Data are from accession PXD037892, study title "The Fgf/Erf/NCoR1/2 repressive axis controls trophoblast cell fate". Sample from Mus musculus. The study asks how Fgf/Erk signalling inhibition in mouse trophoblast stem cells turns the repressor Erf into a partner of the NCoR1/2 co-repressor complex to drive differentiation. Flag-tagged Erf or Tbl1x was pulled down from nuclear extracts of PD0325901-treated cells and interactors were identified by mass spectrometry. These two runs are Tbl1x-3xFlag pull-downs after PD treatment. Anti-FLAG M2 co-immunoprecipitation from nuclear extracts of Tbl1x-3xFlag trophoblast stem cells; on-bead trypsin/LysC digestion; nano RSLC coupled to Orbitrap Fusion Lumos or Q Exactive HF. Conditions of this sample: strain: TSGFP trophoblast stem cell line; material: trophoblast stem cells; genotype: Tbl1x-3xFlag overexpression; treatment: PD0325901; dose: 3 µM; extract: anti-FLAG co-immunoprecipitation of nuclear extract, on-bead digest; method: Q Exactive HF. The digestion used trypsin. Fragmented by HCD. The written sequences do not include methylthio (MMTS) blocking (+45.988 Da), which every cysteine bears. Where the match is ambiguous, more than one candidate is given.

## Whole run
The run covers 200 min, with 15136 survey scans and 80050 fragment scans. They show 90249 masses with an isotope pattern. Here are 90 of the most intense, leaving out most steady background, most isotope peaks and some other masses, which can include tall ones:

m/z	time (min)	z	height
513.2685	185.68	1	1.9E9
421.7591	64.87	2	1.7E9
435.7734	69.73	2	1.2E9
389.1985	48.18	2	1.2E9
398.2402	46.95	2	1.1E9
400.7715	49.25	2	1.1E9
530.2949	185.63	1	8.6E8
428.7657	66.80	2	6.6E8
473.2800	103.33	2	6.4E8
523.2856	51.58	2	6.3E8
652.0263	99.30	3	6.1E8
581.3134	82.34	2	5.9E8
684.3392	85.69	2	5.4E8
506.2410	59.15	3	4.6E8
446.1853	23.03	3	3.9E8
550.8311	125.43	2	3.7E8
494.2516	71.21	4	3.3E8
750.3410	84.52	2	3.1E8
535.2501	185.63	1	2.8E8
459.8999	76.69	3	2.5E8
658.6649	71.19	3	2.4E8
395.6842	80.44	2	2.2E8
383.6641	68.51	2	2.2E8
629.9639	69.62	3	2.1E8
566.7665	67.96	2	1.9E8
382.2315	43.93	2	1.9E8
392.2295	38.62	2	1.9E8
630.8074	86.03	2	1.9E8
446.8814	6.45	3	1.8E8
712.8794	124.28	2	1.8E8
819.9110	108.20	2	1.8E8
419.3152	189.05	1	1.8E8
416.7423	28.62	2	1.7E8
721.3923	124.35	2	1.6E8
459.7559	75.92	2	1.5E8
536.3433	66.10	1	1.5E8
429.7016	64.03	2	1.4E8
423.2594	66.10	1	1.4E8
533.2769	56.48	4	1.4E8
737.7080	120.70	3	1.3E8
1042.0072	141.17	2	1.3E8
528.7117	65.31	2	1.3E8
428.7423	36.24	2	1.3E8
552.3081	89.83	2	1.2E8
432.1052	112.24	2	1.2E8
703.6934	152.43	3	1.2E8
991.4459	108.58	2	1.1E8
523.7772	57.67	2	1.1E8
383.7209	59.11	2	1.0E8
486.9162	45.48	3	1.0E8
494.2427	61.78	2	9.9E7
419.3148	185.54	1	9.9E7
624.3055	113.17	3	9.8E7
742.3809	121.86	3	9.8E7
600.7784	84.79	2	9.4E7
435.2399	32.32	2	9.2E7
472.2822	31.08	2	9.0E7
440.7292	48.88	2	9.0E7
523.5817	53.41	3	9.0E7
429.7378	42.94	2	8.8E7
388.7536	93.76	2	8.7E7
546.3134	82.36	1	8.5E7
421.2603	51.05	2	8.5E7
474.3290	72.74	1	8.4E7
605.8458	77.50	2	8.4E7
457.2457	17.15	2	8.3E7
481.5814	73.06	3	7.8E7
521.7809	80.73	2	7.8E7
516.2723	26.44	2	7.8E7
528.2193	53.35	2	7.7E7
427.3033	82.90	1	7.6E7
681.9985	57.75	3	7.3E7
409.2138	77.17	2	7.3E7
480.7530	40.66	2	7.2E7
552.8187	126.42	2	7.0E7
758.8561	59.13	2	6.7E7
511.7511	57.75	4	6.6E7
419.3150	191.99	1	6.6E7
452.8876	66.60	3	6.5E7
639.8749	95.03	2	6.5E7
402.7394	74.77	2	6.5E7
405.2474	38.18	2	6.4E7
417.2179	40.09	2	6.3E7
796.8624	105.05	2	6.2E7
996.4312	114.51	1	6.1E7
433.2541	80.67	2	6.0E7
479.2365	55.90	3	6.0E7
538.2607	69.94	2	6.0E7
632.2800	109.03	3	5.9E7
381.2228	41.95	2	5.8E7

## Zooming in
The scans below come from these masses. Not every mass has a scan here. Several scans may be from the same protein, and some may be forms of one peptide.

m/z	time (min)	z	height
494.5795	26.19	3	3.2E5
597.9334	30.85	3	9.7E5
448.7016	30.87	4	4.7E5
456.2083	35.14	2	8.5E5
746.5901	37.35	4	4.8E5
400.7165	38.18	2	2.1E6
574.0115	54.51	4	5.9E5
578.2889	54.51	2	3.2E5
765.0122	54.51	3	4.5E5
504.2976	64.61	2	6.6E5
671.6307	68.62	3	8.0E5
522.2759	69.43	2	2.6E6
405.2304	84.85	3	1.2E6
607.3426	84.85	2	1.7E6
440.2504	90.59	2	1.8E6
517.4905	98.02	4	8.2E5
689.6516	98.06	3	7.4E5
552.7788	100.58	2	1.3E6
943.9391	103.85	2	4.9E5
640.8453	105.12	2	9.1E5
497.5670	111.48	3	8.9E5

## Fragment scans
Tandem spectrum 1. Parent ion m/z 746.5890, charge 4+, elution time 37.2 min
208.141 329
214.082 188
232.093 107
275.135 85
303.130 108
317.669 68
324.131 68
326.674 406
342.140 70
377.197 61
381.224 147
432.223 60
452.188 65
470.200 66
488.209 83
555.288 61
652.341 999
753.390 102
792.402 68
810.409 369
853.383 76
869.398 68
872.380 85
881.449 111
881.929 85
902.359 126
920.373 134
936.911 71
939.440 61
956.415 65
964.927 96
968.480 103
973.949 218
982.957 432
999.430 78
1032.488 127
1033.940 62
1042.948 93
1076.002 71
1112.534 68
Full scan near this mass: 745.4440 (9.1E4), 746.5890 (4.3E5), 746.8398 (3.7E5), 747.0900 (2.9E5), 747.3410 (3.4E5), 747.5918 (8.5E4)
Call: SSGAGQGSSNSVSDTGAHGVQGSSAGTPSSPHK
Reliability: very strong, 99%
Lower-ranked matches: none close
Ions assigned: 652.341 -> y6, 982.957 -> y21^2, 326.674 -> y6^2, 810.409 -> y8, 973.949 -> y21-H2O^2, 214.082 -> b3-H2O, 381.224 -> y3, 920.373 -> b11, 1032.488 -> y22^2, 902.359 -> b11-H2O, 881.449 -> y9, 303.130 -> b4, 232.093 -> b3, 968.480 -> y10, 753.390 -> y7, 964.927 -> b22^2, 1042.948 -> b24-H2O^2, 881.929 -> y19^2, 872.380 -> b20^2, 275.135 -> a4, 488.209 -> b6, 999.430 -> b23-H2O^2, 1076.002 -> y23^2, 342.140 -> b5-H2O, 1112.534 -> y12, 317.669 -> y6-H2O^2, 792.402 -> y8-H2O, 470.200 -> b6-H2O, 956.415 -> b22-NH3^2, 377.197 -> y7^2, 939.440 -> y20^2, 555.288 -> y5, 432.223 -> y9-H2O^2

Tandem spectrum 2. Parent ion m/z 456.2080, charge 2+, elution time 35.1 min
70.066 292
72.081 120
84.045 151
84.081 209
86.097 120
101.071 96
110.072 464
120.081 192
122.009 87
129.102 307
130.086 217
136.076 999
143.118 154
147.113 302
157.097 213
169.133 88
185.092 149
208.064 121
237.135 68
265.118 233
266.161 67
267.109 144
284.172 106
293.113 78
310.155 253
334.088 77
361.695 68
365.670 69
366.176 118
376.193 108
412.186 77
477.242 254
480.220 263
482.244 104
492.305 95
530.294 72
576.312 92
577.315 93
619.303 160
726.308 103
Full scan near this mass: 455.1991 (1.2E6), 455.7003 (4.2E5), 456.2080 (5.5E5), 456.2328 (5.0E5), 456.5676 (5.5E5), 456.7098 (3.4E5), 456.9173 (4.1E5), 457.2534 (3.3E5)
Call: YEHGFMK
Reliability: strong, 95%
Lower-ranked matches: none close
Ions assigned: 136.076 -> Y immonium, 110.072 -> H immonium, 129.102 -> y1-H2O, 147.113 -> y1, 310.155 -> y5^2, 265.118 -> a2, 130.086 -> y1-NH3, 84.081 -> K-NH3 immonium, 120.081 -> F immonium, 619.303 -> y5, 84.045 -> E-H2O immonium, 267.109 -> int. EH, 482.244 -> y4, 293.113 -> b2, 365.670 -> y6-H2O^2
Looks chimeric with: SPCVTGSGR/2 at m/z 455.20, with 185.092 -> b2, 334.088 -> b3, 376.193 -> y4, 477.242 -> y5, 576.312 -> y6

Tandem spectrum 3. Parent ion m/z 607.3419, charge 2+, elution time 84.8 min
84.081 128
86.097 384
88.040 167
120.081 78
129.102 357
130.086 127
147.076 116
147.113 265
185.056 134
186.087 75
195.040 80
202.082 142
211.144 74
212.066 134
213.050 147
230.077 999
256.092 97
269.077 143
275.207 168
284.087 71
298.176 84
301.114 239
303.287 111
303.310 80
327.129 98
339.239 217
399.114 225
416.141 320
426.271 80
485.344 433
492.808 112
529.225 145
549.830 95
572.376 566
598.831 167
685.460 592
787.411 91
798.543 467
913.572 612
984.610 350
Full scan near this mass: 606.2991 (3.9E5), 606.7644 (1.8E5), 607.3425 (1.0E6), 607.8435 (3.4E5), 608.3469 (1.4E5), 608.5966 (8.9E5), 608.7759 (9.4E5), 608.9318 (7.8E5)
Call: DNADLLSPLKK
Reliability: very strong, 99%
Lower-ranked matches: none close
Ions assigned: 230.077 -> b2, 913.572 -> y8, 685.460 -> y6, 572.376 -> y5, 798.543 -> y7, 485.344 -> y4, 86.097 -> L/I immonium, 129.102 -> y1-H2O, 984.610 -> y9, 416.141 -> b4, 147.113 -> y1, 301.114 -> b3, 399.114 -> b4-NH3, 339.239 -> int. PLK, 275.207 -> y2, 598.831 -> precursor-NH3^2, 88.040 -> a1, 213.050 -> b2-NH3, 529.225 -> b5, 202.082 -> a2, 212.066 -> b2-H2O, 84.081 -> K-NH3 immonium, 130.086 -> y1-NH3, 492.808 -> y9^2, 549.830 -> y10^2, 298.176 -> int. LSP, 426.271 -> int. SPLK, 186.087 -> int. NA, 211.144 -> int. PL, 284.087 -> b3-NH3

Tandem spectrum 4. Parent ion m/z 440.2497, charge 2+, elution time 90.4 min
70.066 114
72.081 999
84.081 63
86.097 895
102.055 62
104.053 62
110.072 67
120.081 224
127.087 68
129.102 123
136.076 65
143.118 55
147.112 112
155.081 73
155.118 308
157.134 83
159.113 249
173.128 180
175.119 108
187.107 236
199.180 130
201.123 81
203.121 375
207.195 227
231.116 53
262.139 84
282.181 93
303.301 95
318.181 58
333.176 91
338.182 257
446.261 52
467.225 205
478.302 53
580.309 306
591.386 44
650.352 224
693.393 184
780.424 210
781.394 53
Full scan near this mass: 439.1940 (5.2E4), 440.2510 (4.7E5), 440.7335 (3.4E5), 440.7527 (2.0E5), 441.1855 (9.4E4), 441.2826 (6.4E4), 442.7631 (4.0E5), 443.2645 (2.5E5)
Call: VSLLEYR
Reliability: very strong, 99%
Lower-ranked matches: none close
Ions assigned: 72.081 -> V immonium, 86.097 -> L/I immonium, 580.309 -> y4, 338.182 -> y2, 159.113 -> a2, 187.107 -> b2, 780.424 -> y6, 467.225 -> y3, 693.393 -> y5, 173.128 -> int. SL-CO, 175.119 -> y1, 282.181 -> b3-H2O, 201.123 -> int. SL, 136.076 -> Y immonium, 102.055 -> E immonium
Looks chimeric with: VMGFLADK/2 at m/z 440.74, with 147.112 -> y1, 231.116 -> b2, 262.139 -> y2, 333.176 -> y3, 446.261 -> y4, 650.352 -> y6, 781.394 -> y7

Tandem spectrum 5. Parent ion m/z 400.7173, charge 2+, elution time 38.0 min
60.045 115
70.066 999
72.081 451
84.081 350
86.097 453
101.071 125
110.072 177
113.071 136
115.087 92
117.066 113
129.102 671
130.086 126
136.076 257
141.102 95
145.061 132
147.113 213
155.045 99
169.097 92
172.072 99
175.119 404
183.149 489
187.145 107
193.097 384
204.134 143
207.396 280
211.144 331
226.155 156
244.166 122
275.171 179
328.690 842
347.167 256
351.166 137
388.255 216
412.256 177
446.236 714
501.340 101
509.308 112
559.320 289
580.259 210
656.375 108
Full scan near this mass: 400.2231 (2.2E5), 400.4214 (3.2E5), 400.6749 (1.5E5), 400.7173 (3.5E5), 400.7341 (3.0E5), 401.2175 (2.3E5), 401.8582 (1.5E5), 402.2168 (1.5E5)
Call: GSPLVGDR
Reliability: very strong, 98%
Lower-ranked matches: none close
Ions assigned: 70.066 -> P immonium, 328.690 -> y6^2, 446.236 -> y4, 183.149 -> int. PL-CO, 86.097 -> L/I immonium, 72.081 -> V immonium, 175.119 -> y1, 211.144 -> int. PL, 559.320 -> y5, 347.167 -> y3, 145.061 -> b2, 60.045 -> S immonium, 117.066 -> a2, 656.375 -> y6

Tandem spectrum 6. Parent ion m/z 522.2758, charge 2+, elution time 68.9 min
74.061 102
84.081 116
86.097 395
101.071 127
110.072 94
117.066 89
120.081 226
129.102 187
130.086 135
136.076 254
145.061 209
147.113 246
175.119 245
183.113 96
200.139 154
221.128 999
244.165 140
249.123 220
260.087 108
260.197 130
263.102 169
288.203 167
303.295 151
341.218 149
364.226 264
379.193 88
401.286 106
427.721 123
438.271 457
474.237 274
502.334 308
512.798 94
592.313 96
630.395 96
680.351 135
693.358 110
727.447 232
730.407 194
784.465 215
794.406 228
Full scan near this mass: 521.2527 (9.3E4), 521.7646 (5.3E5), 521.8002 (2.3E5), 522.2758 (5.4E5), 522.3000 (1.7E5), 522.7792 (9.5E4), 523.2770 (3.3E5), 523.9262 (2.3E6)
Call: SGDGPQTLLR
Reliability: very strong, 99%
Lower-ranked matches: none close
Ions assigned: 86.097 -> L/I immonium, 502.334 -> y4, 364.226 -> y6^2, 175.119 -> y1, 727.447 -> y6, 784.465 -> y7, 145.061 -> b2, 288.203 -> y2, 101.071 -> Q immonium, 260.087 -> b3, 401.286 -> y3, 74.061 -> T immonium, 630.395 -> y5, 117.066 -> a2

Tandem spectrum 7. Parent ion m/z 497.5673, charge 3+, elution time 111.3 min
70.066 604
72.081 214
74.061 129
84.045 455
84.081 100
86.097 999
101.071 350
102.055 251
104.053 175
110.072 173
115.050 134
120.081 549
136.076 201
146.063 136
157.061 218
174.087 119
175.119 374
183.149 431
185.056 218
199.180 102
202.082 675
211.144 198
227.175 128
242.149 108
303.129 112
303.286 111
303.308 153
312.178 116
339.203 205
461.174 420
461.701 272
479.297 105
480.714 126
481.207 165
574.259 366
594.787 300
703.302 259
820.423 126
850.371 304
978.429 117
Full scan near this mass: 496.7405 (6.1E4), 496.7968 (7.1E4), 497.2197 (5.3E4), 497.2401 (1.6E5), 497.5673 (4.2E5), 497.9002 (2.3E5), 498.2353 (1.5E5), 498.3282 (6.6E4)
Call: SNTPLQFELCHR
Reliability: very strong, 99%
Lower-ranked matches: none close
Ions assigned: 86.097 -> L/I immonium, 202.082 -> b2, 70.066 -> P immonium, 120.081 -> F immonium, 84.045 -> E-H2O immonium, 183.149 -> int. PL-CO, 461.174 -> y3, 175.119 -> y1, 574.259 -> y4, 101.071 -> Q immonium, 850.371 -> y6, 594.787 -> y9^2, 703.302 -> y5, 102.055 -> E immonium, 185.056 -> b2-NH3, 339.203 -> int. PLQ, 211.144 -> int. PL, 110.072 -> H immonium, 481.207 -> y7-NH3^2, 74.061 -> T immonium, 480.714 -> y7-H2O^2, 174.087 -> a2, 978.429 -> y7, 312.178 -> y2, 303.129 -> b3, 242.149 -> int. LQ

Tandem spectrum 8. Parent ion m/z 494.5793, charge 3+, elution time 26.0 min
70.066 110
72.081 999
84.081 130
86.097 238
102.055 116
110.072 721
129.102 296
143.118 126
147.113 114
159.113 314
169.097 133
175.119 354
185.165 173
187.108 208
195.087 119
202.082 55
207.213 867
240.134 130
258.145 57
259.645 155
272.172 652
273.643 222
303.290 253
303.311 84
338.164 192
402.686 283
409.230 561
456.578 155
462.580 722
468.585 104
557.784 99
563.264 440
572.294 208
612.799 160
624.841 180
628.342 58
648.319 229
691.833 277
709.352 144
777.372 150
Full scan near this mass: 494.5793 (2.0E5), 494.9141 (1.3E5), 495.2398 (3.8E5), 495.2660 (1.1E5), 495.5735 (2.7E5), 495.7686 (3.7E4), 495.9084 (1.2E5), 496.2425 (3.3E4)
Call: VSAVSNSQHYPHR
Reliability: very strong, 99%
Lower-ranked matches: none close
Ions assigned: 72.081 -> V immonium, 110.072 -> H immonium, 409.230 -> y3, 563.264 -> y9^2, 175.119 -> y1, 159.113 -> a2, 691.833 -> y12^2, 648.319 -> y11^2, 187.108 -> b2, 572.294 -> y4, 612.799 -> y10^2, 709.352 -> y5, 169.097 -> b2-H2O, 240.134 -> b3-H2O, 70.066 -> P immonium, 258.145 -> b3, 202.082 -> int. SN

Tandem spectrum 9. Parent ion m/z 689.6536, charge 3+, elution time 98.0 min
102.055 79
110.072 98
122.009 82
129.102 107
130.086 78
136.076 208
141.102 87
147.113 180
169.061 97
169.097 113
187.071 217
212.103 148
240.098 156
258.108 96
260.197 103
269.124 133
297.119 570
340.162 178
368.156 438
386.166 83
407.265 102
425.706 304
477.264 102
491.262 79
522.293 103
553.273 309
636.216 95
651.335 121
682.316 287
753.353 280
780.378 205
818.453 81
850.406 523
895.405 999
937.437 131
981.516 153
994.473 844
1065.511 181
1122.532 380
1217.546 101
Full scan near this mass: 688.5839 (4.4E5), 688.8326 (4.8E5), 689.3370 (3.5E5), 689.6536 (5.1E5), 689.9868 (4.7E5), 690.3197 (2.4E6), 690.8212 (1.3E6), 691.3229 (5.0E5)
Call: KPLHLDGGYCSPAEGFSSR
Reliability: strong, 90%
Lower-ranked matches: none close
Ions assigned: 850.406 -> y8, 553.273 -> y5, 425.706 -> y8^2, 682.316 -> y6, 753.353 -> y7, 136.076 -> Y immonium, 981.516 -> b9, 937.437 -> y9, 1217.546 -> b11, 110.072 -> H immonium, 818.453 -> b8, 102.055 -> E immonium, 491.262 -> b9^2
Looks chimeric with: EGAGAVDEEDFIK/2 at m/z 690.32, with 147.113 -> y1, 187.071 -> b2, 258.108 -> b3, 260.197 -> y2, 386.166 -> b5, 407.265 -> y3, 522.293 -> y4, 651.335 -> y5, 780.378 -> y6, 895.405 -> y7, 994.473 -> y8, 1065.511 -> y9, 1122.532 -> y10

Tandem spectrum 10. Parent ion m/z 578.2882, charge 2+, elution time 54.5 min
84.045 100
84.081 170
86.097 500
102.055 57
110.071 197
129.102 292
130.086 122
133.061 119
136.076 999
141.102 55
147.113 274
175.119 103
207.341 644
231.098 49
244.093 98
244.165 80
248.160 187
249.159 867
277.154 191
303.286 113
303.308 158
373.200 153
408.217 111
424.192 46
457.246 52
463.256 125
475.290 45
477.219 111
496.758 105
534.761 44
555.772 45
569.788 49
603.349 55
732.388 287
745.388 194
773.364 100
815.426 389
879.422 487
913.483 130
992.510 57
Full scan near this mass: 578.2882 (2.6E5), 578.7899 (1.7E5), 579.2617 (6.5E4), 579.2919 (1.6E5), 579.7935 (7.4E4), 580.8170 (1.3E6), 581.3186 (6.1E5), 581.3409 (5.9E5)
Call: YLM[+15.9949]EQNITK
Reliability: very strong, 99%
Lower-ranked matches: none close
Ions assigned: 136.076 -> Y immonium, 249.159 -> a2, 86.097 -> L/I immonium, 879.422 -> y7, 815.426 -> y7-CH4SO, 129.102 -> y1-H2O, 732.388 -> y6, 147.113 -> y1, 277.154 -> b2, 248.160 -> y2, 84.081 -> K-NH3 immonium, 130.086 -> y1-NH3, 496.758 -> y8^2, 84.045 -> E-H2O immonium, 992.510 -> y8, 102.055 -> E immonium, 603.349 -> y5, 424.192 -> b3, 475.290 -> y4

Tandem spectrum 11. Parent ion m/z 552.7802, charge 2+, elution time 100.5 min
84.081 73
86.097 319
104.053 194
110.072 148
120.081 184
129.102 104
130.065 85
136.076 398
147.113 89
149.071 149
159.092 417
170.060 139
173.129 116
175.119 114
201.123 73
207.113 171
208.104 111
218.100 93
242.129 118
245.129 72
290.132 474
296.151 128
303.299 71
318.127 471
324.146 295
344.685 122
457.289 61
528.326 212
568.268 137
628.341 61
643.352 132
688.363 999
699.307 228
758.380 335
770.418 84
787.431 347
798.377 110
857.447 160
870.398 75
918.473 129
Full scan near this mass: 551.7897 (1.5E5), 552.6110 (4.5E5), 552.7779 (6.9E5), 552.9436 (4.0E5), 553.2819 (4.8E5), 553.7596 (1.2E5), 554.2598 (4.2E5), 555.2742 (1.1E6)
Call: WMVPTSVER
Reliability: very strong, 98%
Lower-ranked matches: none close
Ions assigned: 688.363 -> y6, 290.132 -> a2, 318.127 -> b2, 159.092 -> W immonium, 787.431 -> y7, 104.053 -> M immonium, 918.473 -> y8, 344.685 -> y6^2, 175.119 -> y1

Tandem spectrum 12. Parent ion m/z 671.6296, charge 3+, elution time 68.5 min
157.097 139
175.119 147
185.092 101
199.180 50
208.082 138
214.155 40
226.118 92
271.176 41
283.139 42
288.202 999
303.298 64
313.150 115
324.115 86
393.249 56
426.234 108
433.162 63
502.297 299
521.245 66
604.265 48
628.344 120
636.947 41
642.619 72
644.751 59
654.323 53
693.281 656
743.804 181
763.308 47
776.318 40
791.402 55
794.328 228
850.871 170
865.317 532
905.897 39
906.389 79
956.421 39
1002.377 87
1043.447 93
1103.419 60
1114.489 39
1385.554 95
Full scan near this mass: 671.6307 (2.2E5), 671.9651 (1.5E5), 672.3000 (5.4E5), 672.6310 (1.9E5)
Call: SPQLTTPGQTHPGEEECR
Reliability: very strong, 99%
Lower-ranked matches: none close
Ions assigned: 693.281 -> y12^2, 865.317 -> y7, 794.328 -> y14^2, 743.804 -> y13^2, 850.871 -> y15^2, 175.119 -> y1, 157.097 -> a2, 313.150 -> b3, 426.234 -> b4, 185.092 -> b2, 1385.554 -> y12, 226.118 -> int. PQ, 1002.377 -> y8, 324.115 -> y2, 906.389 -> y16-NH3^2, 642.619 -> y17^3, 521.245 -> int. PGQTH, 433.162 -> y7^2, 1103.419 -> y9, 644.751 -> y11^2, 283.139 -> int. PGQ, 905.897 -> y16-H2O^2

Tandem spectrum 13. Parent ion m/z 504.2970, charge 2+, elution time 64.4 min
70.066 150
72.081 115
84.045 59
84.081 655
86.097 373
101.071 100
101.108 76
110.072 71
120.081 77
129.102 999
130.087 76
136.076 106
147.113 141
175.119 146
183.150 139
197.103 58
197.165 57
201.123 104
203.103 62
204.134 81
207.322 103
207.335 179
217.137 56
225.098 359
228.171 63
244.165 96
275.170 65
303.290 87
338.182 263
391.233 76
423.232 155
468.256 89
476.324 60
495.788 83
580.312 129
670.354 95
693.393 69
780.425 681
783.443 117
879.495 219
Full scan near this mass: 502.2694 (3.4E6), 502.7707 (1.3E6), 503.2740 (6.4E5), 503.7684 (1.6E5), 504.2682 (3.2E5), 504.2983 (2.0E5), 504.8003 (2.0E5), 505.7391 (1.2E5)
Relative to scan 4, the neutral mass is about 128.09 Da heavier. Shared peaks include that scan's y1, y2, y4, y5 and y6.
Call: KVSLLEYR
Reliability: very strong, 99%
Lower-ranked matches: none close
Ions assigned: 780.425 -> y6, 84.081 -> K-NH3 immonium, 86.097 -> L/I immonium, 338.182 -> y2, 879.495 -> y7, 175.119 -> y1, 580.312 -> y4, 72.081 -> V immonium, 136.076 -> Y immonium, 495.788 -> precursor-NH3^2, 101.108 -> a1, 693.393 -> y5, 228.171 -> b2, 84.045 -> E-H2O immonium

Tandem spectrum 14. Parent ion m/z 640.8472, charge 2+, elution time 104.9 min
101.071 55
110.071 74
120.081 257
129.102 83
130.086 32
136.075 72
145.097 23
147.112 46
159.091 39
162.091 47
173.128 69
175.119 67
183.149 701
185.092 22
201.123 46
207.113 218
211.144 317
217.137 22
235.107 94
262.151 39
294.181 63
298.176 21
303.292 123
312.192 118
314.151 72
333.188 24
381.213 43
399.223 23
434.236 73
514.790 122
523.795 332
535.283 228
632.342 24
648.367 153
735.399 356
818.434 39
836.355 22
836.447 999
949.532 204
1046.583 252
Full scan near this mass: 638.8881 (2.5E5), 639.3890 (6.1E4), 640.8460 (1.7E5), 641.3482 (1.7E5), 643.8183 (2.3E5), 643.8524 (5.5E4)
Call: FSPITSLTTASR
Reliability: very strong, 99%
Lower-ranked matches: none close
Ions assigned: 836.447 -> y8, 183.149 -> int. PI-CO, 735.399 -> y7, 523.795 -> y10^2, 211.144 -> int. PI, 120.081 -> F immonium, 1046.583 -> y10, 535.283 -> y5, 207.113 -> a2, 949.532 -> y9, 648.367 -> y6, 514.790 -> y10-H2O^2, 312.192 -> int. PIT, 235.107 -> b2, 434.236 -> y4, 314.151 -> b3-H2O, 173.128 -> int. SL-CO, 175.119 -> y1, 294.181 -> int. PIT-H2O, 201.123 -> int. SL, 262.151 -> y2, 818.434 -> y8-H2O, 333.188 -> y3, 399.223 -> int. SPIT, 185.092 -> int. SP, 298.176 -> int. SPI

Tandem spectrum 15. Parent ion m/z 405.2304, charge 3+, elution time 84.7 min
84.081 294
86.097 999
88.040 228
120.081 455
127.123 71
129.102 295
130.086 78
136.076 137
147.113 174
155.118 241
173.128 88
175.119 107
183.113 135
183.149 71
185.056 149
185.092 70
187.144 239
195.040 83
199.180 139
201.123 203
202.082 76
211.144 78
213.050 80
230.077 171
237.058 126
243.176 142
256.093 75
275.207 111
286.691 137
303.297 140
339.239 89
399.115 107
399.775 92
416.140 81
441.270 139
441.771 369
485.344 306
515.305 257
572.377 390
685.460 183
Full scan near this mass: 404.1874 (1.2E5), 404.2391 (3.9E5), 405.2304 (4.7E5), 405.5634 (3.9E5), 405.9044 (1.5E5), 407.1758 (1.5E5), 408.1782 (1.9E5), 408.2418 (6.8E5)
Same neutral mass as scan 3, at another charge and at about the same time. Recurring here: scan 3's b2, b4, y1, y2, y4, y5 and y6.
Call: DNADLLSPLKK
Reliability: very strong, 99%
Lower-ranked matches: none close
Ions assigned: 86.097 -> L/I immonium, 572.377 -> y5, 485.344 -> y4, 129.102 -> y1-H2O, 84.081 -> K-NH3 immonium, 88.040 -> a1, 201.123 -> int. LS, 685.460 -> y6, 147.113 -> y1, 230.077 -> b2, 243.176 -> y4^2, 286.691 -> y5^2, 183.113 -> int. LS-H2O, 275.207 -> y2, 399.115 -> b4-NH3, 399.775 -> y7^2, 339.239 -> int. PLK, 173.128 -> int. LS-CO, 416.140 -> b4, 213.050 -> b2-NH3, 130.086 -> y1-NH3, 211.144 -> int. PL, 202.082 -> a2, 183.149 -> int. PL-CO, 185.092 -> int. SP

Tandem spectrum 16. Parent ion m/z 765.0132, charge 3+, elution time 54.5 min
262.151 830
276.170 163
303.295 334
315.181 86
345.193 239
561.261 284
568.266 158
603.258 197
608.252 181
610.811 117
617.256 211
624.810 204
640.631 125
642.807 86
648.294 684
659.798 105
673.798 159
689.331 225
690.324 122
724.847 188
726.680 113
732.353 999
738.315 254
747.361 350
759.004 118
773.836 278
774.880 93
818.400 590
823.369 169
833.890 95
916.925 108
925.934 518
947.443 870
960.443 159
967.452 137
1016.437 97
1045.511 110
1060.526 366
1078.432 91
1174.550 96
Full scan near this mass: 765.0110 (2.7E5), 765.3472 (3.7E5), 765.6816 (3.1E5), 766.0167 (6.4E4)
Call: KFS[+79.9663]PSHSSASHLEAVSPSDSR
Reliability: strong, 95%
Lower-ranked matches: none close
Ions assigned: 732.353 -> precursor-H3PO4^3, 947.443 -> y9, 262.151 -> y2, 648.294 -> y6, 818.400 -> y8, 925.934 -> y18^2, 1060.526 -> y10, 747.361 -> y7, 561.261 -> y5, 773.836 -> b14^2, 738.315 -> b13^2, 345.193 -> b3-H3PO4, 689.331 -> b13-H3PO4^2, 617.256 -> b11^2, 624.810 -> b12-H3PO4^2, 724.847 -> b14-H3PO4^2, 608.252 -> b11-H2O^2, 823.369 -> b15^2, 276.170 -> b2, 673.798 -> b12^2, 960.443 -> y19-H3PO4^2, 568.266 -> b11-H3PO4^2, 967.452 -> b19-H3PO4^2, 759.004 -> precursor-H2O^3, 916.925 -> y18-H2O^2, 1016.437 -> b19^2, 833.890 -> y16^2, 1078.432 -> b10-H2O, 642.807 -> y12^2

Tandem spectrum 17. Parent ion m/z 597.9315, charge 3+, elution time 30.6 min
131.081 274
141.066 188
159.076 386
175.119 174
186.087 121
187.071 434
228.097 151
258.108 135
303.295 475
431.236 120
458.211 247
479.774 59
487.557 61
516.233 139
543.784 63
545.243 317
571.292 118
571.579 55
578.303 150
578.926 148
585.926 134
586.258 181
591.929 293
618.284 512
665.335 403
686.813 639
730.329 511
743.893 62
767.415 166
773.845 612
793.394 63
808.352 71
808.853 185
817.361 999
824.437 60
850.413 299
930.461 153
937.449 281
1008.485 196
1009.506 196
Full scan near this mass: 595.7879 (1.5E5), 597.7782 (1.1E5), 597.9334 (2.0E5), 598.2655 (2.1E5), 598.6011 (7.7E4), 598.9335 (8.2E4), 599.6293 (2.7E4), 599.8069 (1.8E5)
Call: GTSSSHCRPQENISSR
Reliability: very strong, 99%
Lower-ranked matches: none close
Ions assigned: 817.361 -> y14^2, 686.813 -> y11^2, 773.845 -> y13^2, 618.284 -> y10^2, 730.329 -> y12^2, 159.076 -> b2, 545.243 -> y14^3, 591.929 -> precursor-H2O^3, 131.081 -> a2, 141.066 -> b2-H2O, 808.853 -> y14-NH3^2, 175.119 -> y1, 930.461 -> y8, 228.097 -> b3-H2O, 578.926 -> y15^3, 516.233 -> y13^3, 258.108 -> int. QE, 808.352 -> y14-H2O^2, 543.784 -> y9^2

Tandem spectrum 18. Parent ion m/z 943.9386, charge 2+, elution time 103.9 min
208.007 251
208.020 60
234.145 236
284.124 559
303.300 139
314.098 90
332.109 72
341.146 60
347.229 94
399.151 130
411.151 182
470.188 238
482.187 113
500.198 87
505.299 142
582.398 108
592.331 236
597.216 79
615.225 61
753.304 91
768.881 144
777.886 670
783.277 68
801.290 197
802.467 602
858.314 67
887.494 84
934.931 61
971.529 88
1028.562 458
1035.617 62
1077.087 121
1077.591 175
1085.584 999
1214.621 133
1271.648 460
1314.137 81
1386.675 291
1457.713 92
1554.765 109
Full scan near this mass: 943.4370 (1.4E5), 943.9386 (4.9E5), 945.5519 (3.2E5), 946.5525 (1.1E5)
Call: ESDPADGEGPEPLSSALSK picked at isotope +1
Reliability: very strong, 99%
Lower-ranked matches: none close
Ions assigned: 1085.584 -> y11, 777.886 -> y16^2, 802.467 -> y8, 284.124 -> int. DPA, 1271.648 -> y13, 1028.562 -> y10, 1386.675 -> y14, 470.188 -> int. PADGE, 592.331 -> y6, 234.145 -> y2, 801.290 -> b8, 411.151 -> b4-H2O, 768.881 -> y16-H2O^2, 505.299 -> y5, 1214.621 -> y12, 399.151 -> int. DPAD, 482.187 -> b5-H2O, 1554.765 -> y16, 347.229 -> y3, 1457.713 -> y15, 314.098 -> b3-H2O, 500.198 -> b5, 597.216 -> b6-H2O, 332.109 -> b3, 783.277 -> b8-H2O, 858.314 -> b9, 934.931 -> precursor-NH3^2, 615.225 -> b6, 341.146 -> int. PADG

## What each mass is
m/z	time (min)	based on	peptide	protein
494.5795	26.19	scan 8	VSAVSNSQHYPHR	Setd5
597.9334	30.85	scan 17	GTSSSHCRPQENISSR	Setd5
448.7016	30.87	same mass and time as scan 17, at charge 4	GTSSSHCRPQENISSR	Setd5
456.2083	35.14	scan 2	YEHGFMK	Setd5
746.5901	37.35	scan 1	SSGAGQGSSNSVSDTGAHGVQGSSAGTPSSPHK	Setd5
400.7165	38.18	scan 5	GSPLVGDR	Setd5
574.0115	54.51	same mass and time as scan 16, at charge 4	KFS[+79.9663]PSHSSASHLEAVSPSDSR	Setd5
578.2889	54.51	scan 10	YLM[+15.9949]EQNITK	Setd5
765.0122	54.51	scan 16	KFS[+79.9663]PSHSSASHLEAVSPSDSR	Setd5
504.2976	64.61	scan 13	KVSLLEYR	Setd5 (or a close relative)
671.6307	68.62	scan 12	SPQLTTPGQTHPGEEECR	Setd5
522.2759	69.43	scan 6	SGDGPQTLLR	Setd5
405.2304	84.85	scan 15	DNADLLSPLKK	Setd5
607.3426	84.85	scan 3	DNADLLSPLKK	Setd5
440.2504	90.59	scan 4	VSLLEYR	Setd5 (or a close relative)
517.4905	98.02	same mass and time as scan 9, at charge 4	KPLHLDGGYCSPAEGFSSR	Setd5
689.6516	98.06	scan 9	KPLHLDGGYCSPAEGFSSR	Setd5
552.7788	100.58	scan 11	WMVPTSVER	Setd5
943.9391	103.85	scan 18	ESDPADGEGPEPLSSALSK picked at isotope +1	Setd5
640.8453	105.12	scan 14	FSPITSLTTASR	Setd5
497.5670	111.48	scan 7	SNTPLQFELCHR	Setd5

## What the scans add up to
- Scans 1, 2, 3, 4, 5, 6, 7, 8, 9, 10, 11, 12, 13, 14, 15, 16, 17 and 18: 17 peptides of Histone-lysine N-methyltransferase SETD5 (Setd5, Q5XJV7). These scans cover residues 823-833, 838-846, 865-882, 889-912, 962-971, 1002-1035, 1065-1072, 1095-1173, 1208-1226 and 1404-1416 of its 1441 residues. 2 of the peptides could also come from a close relative.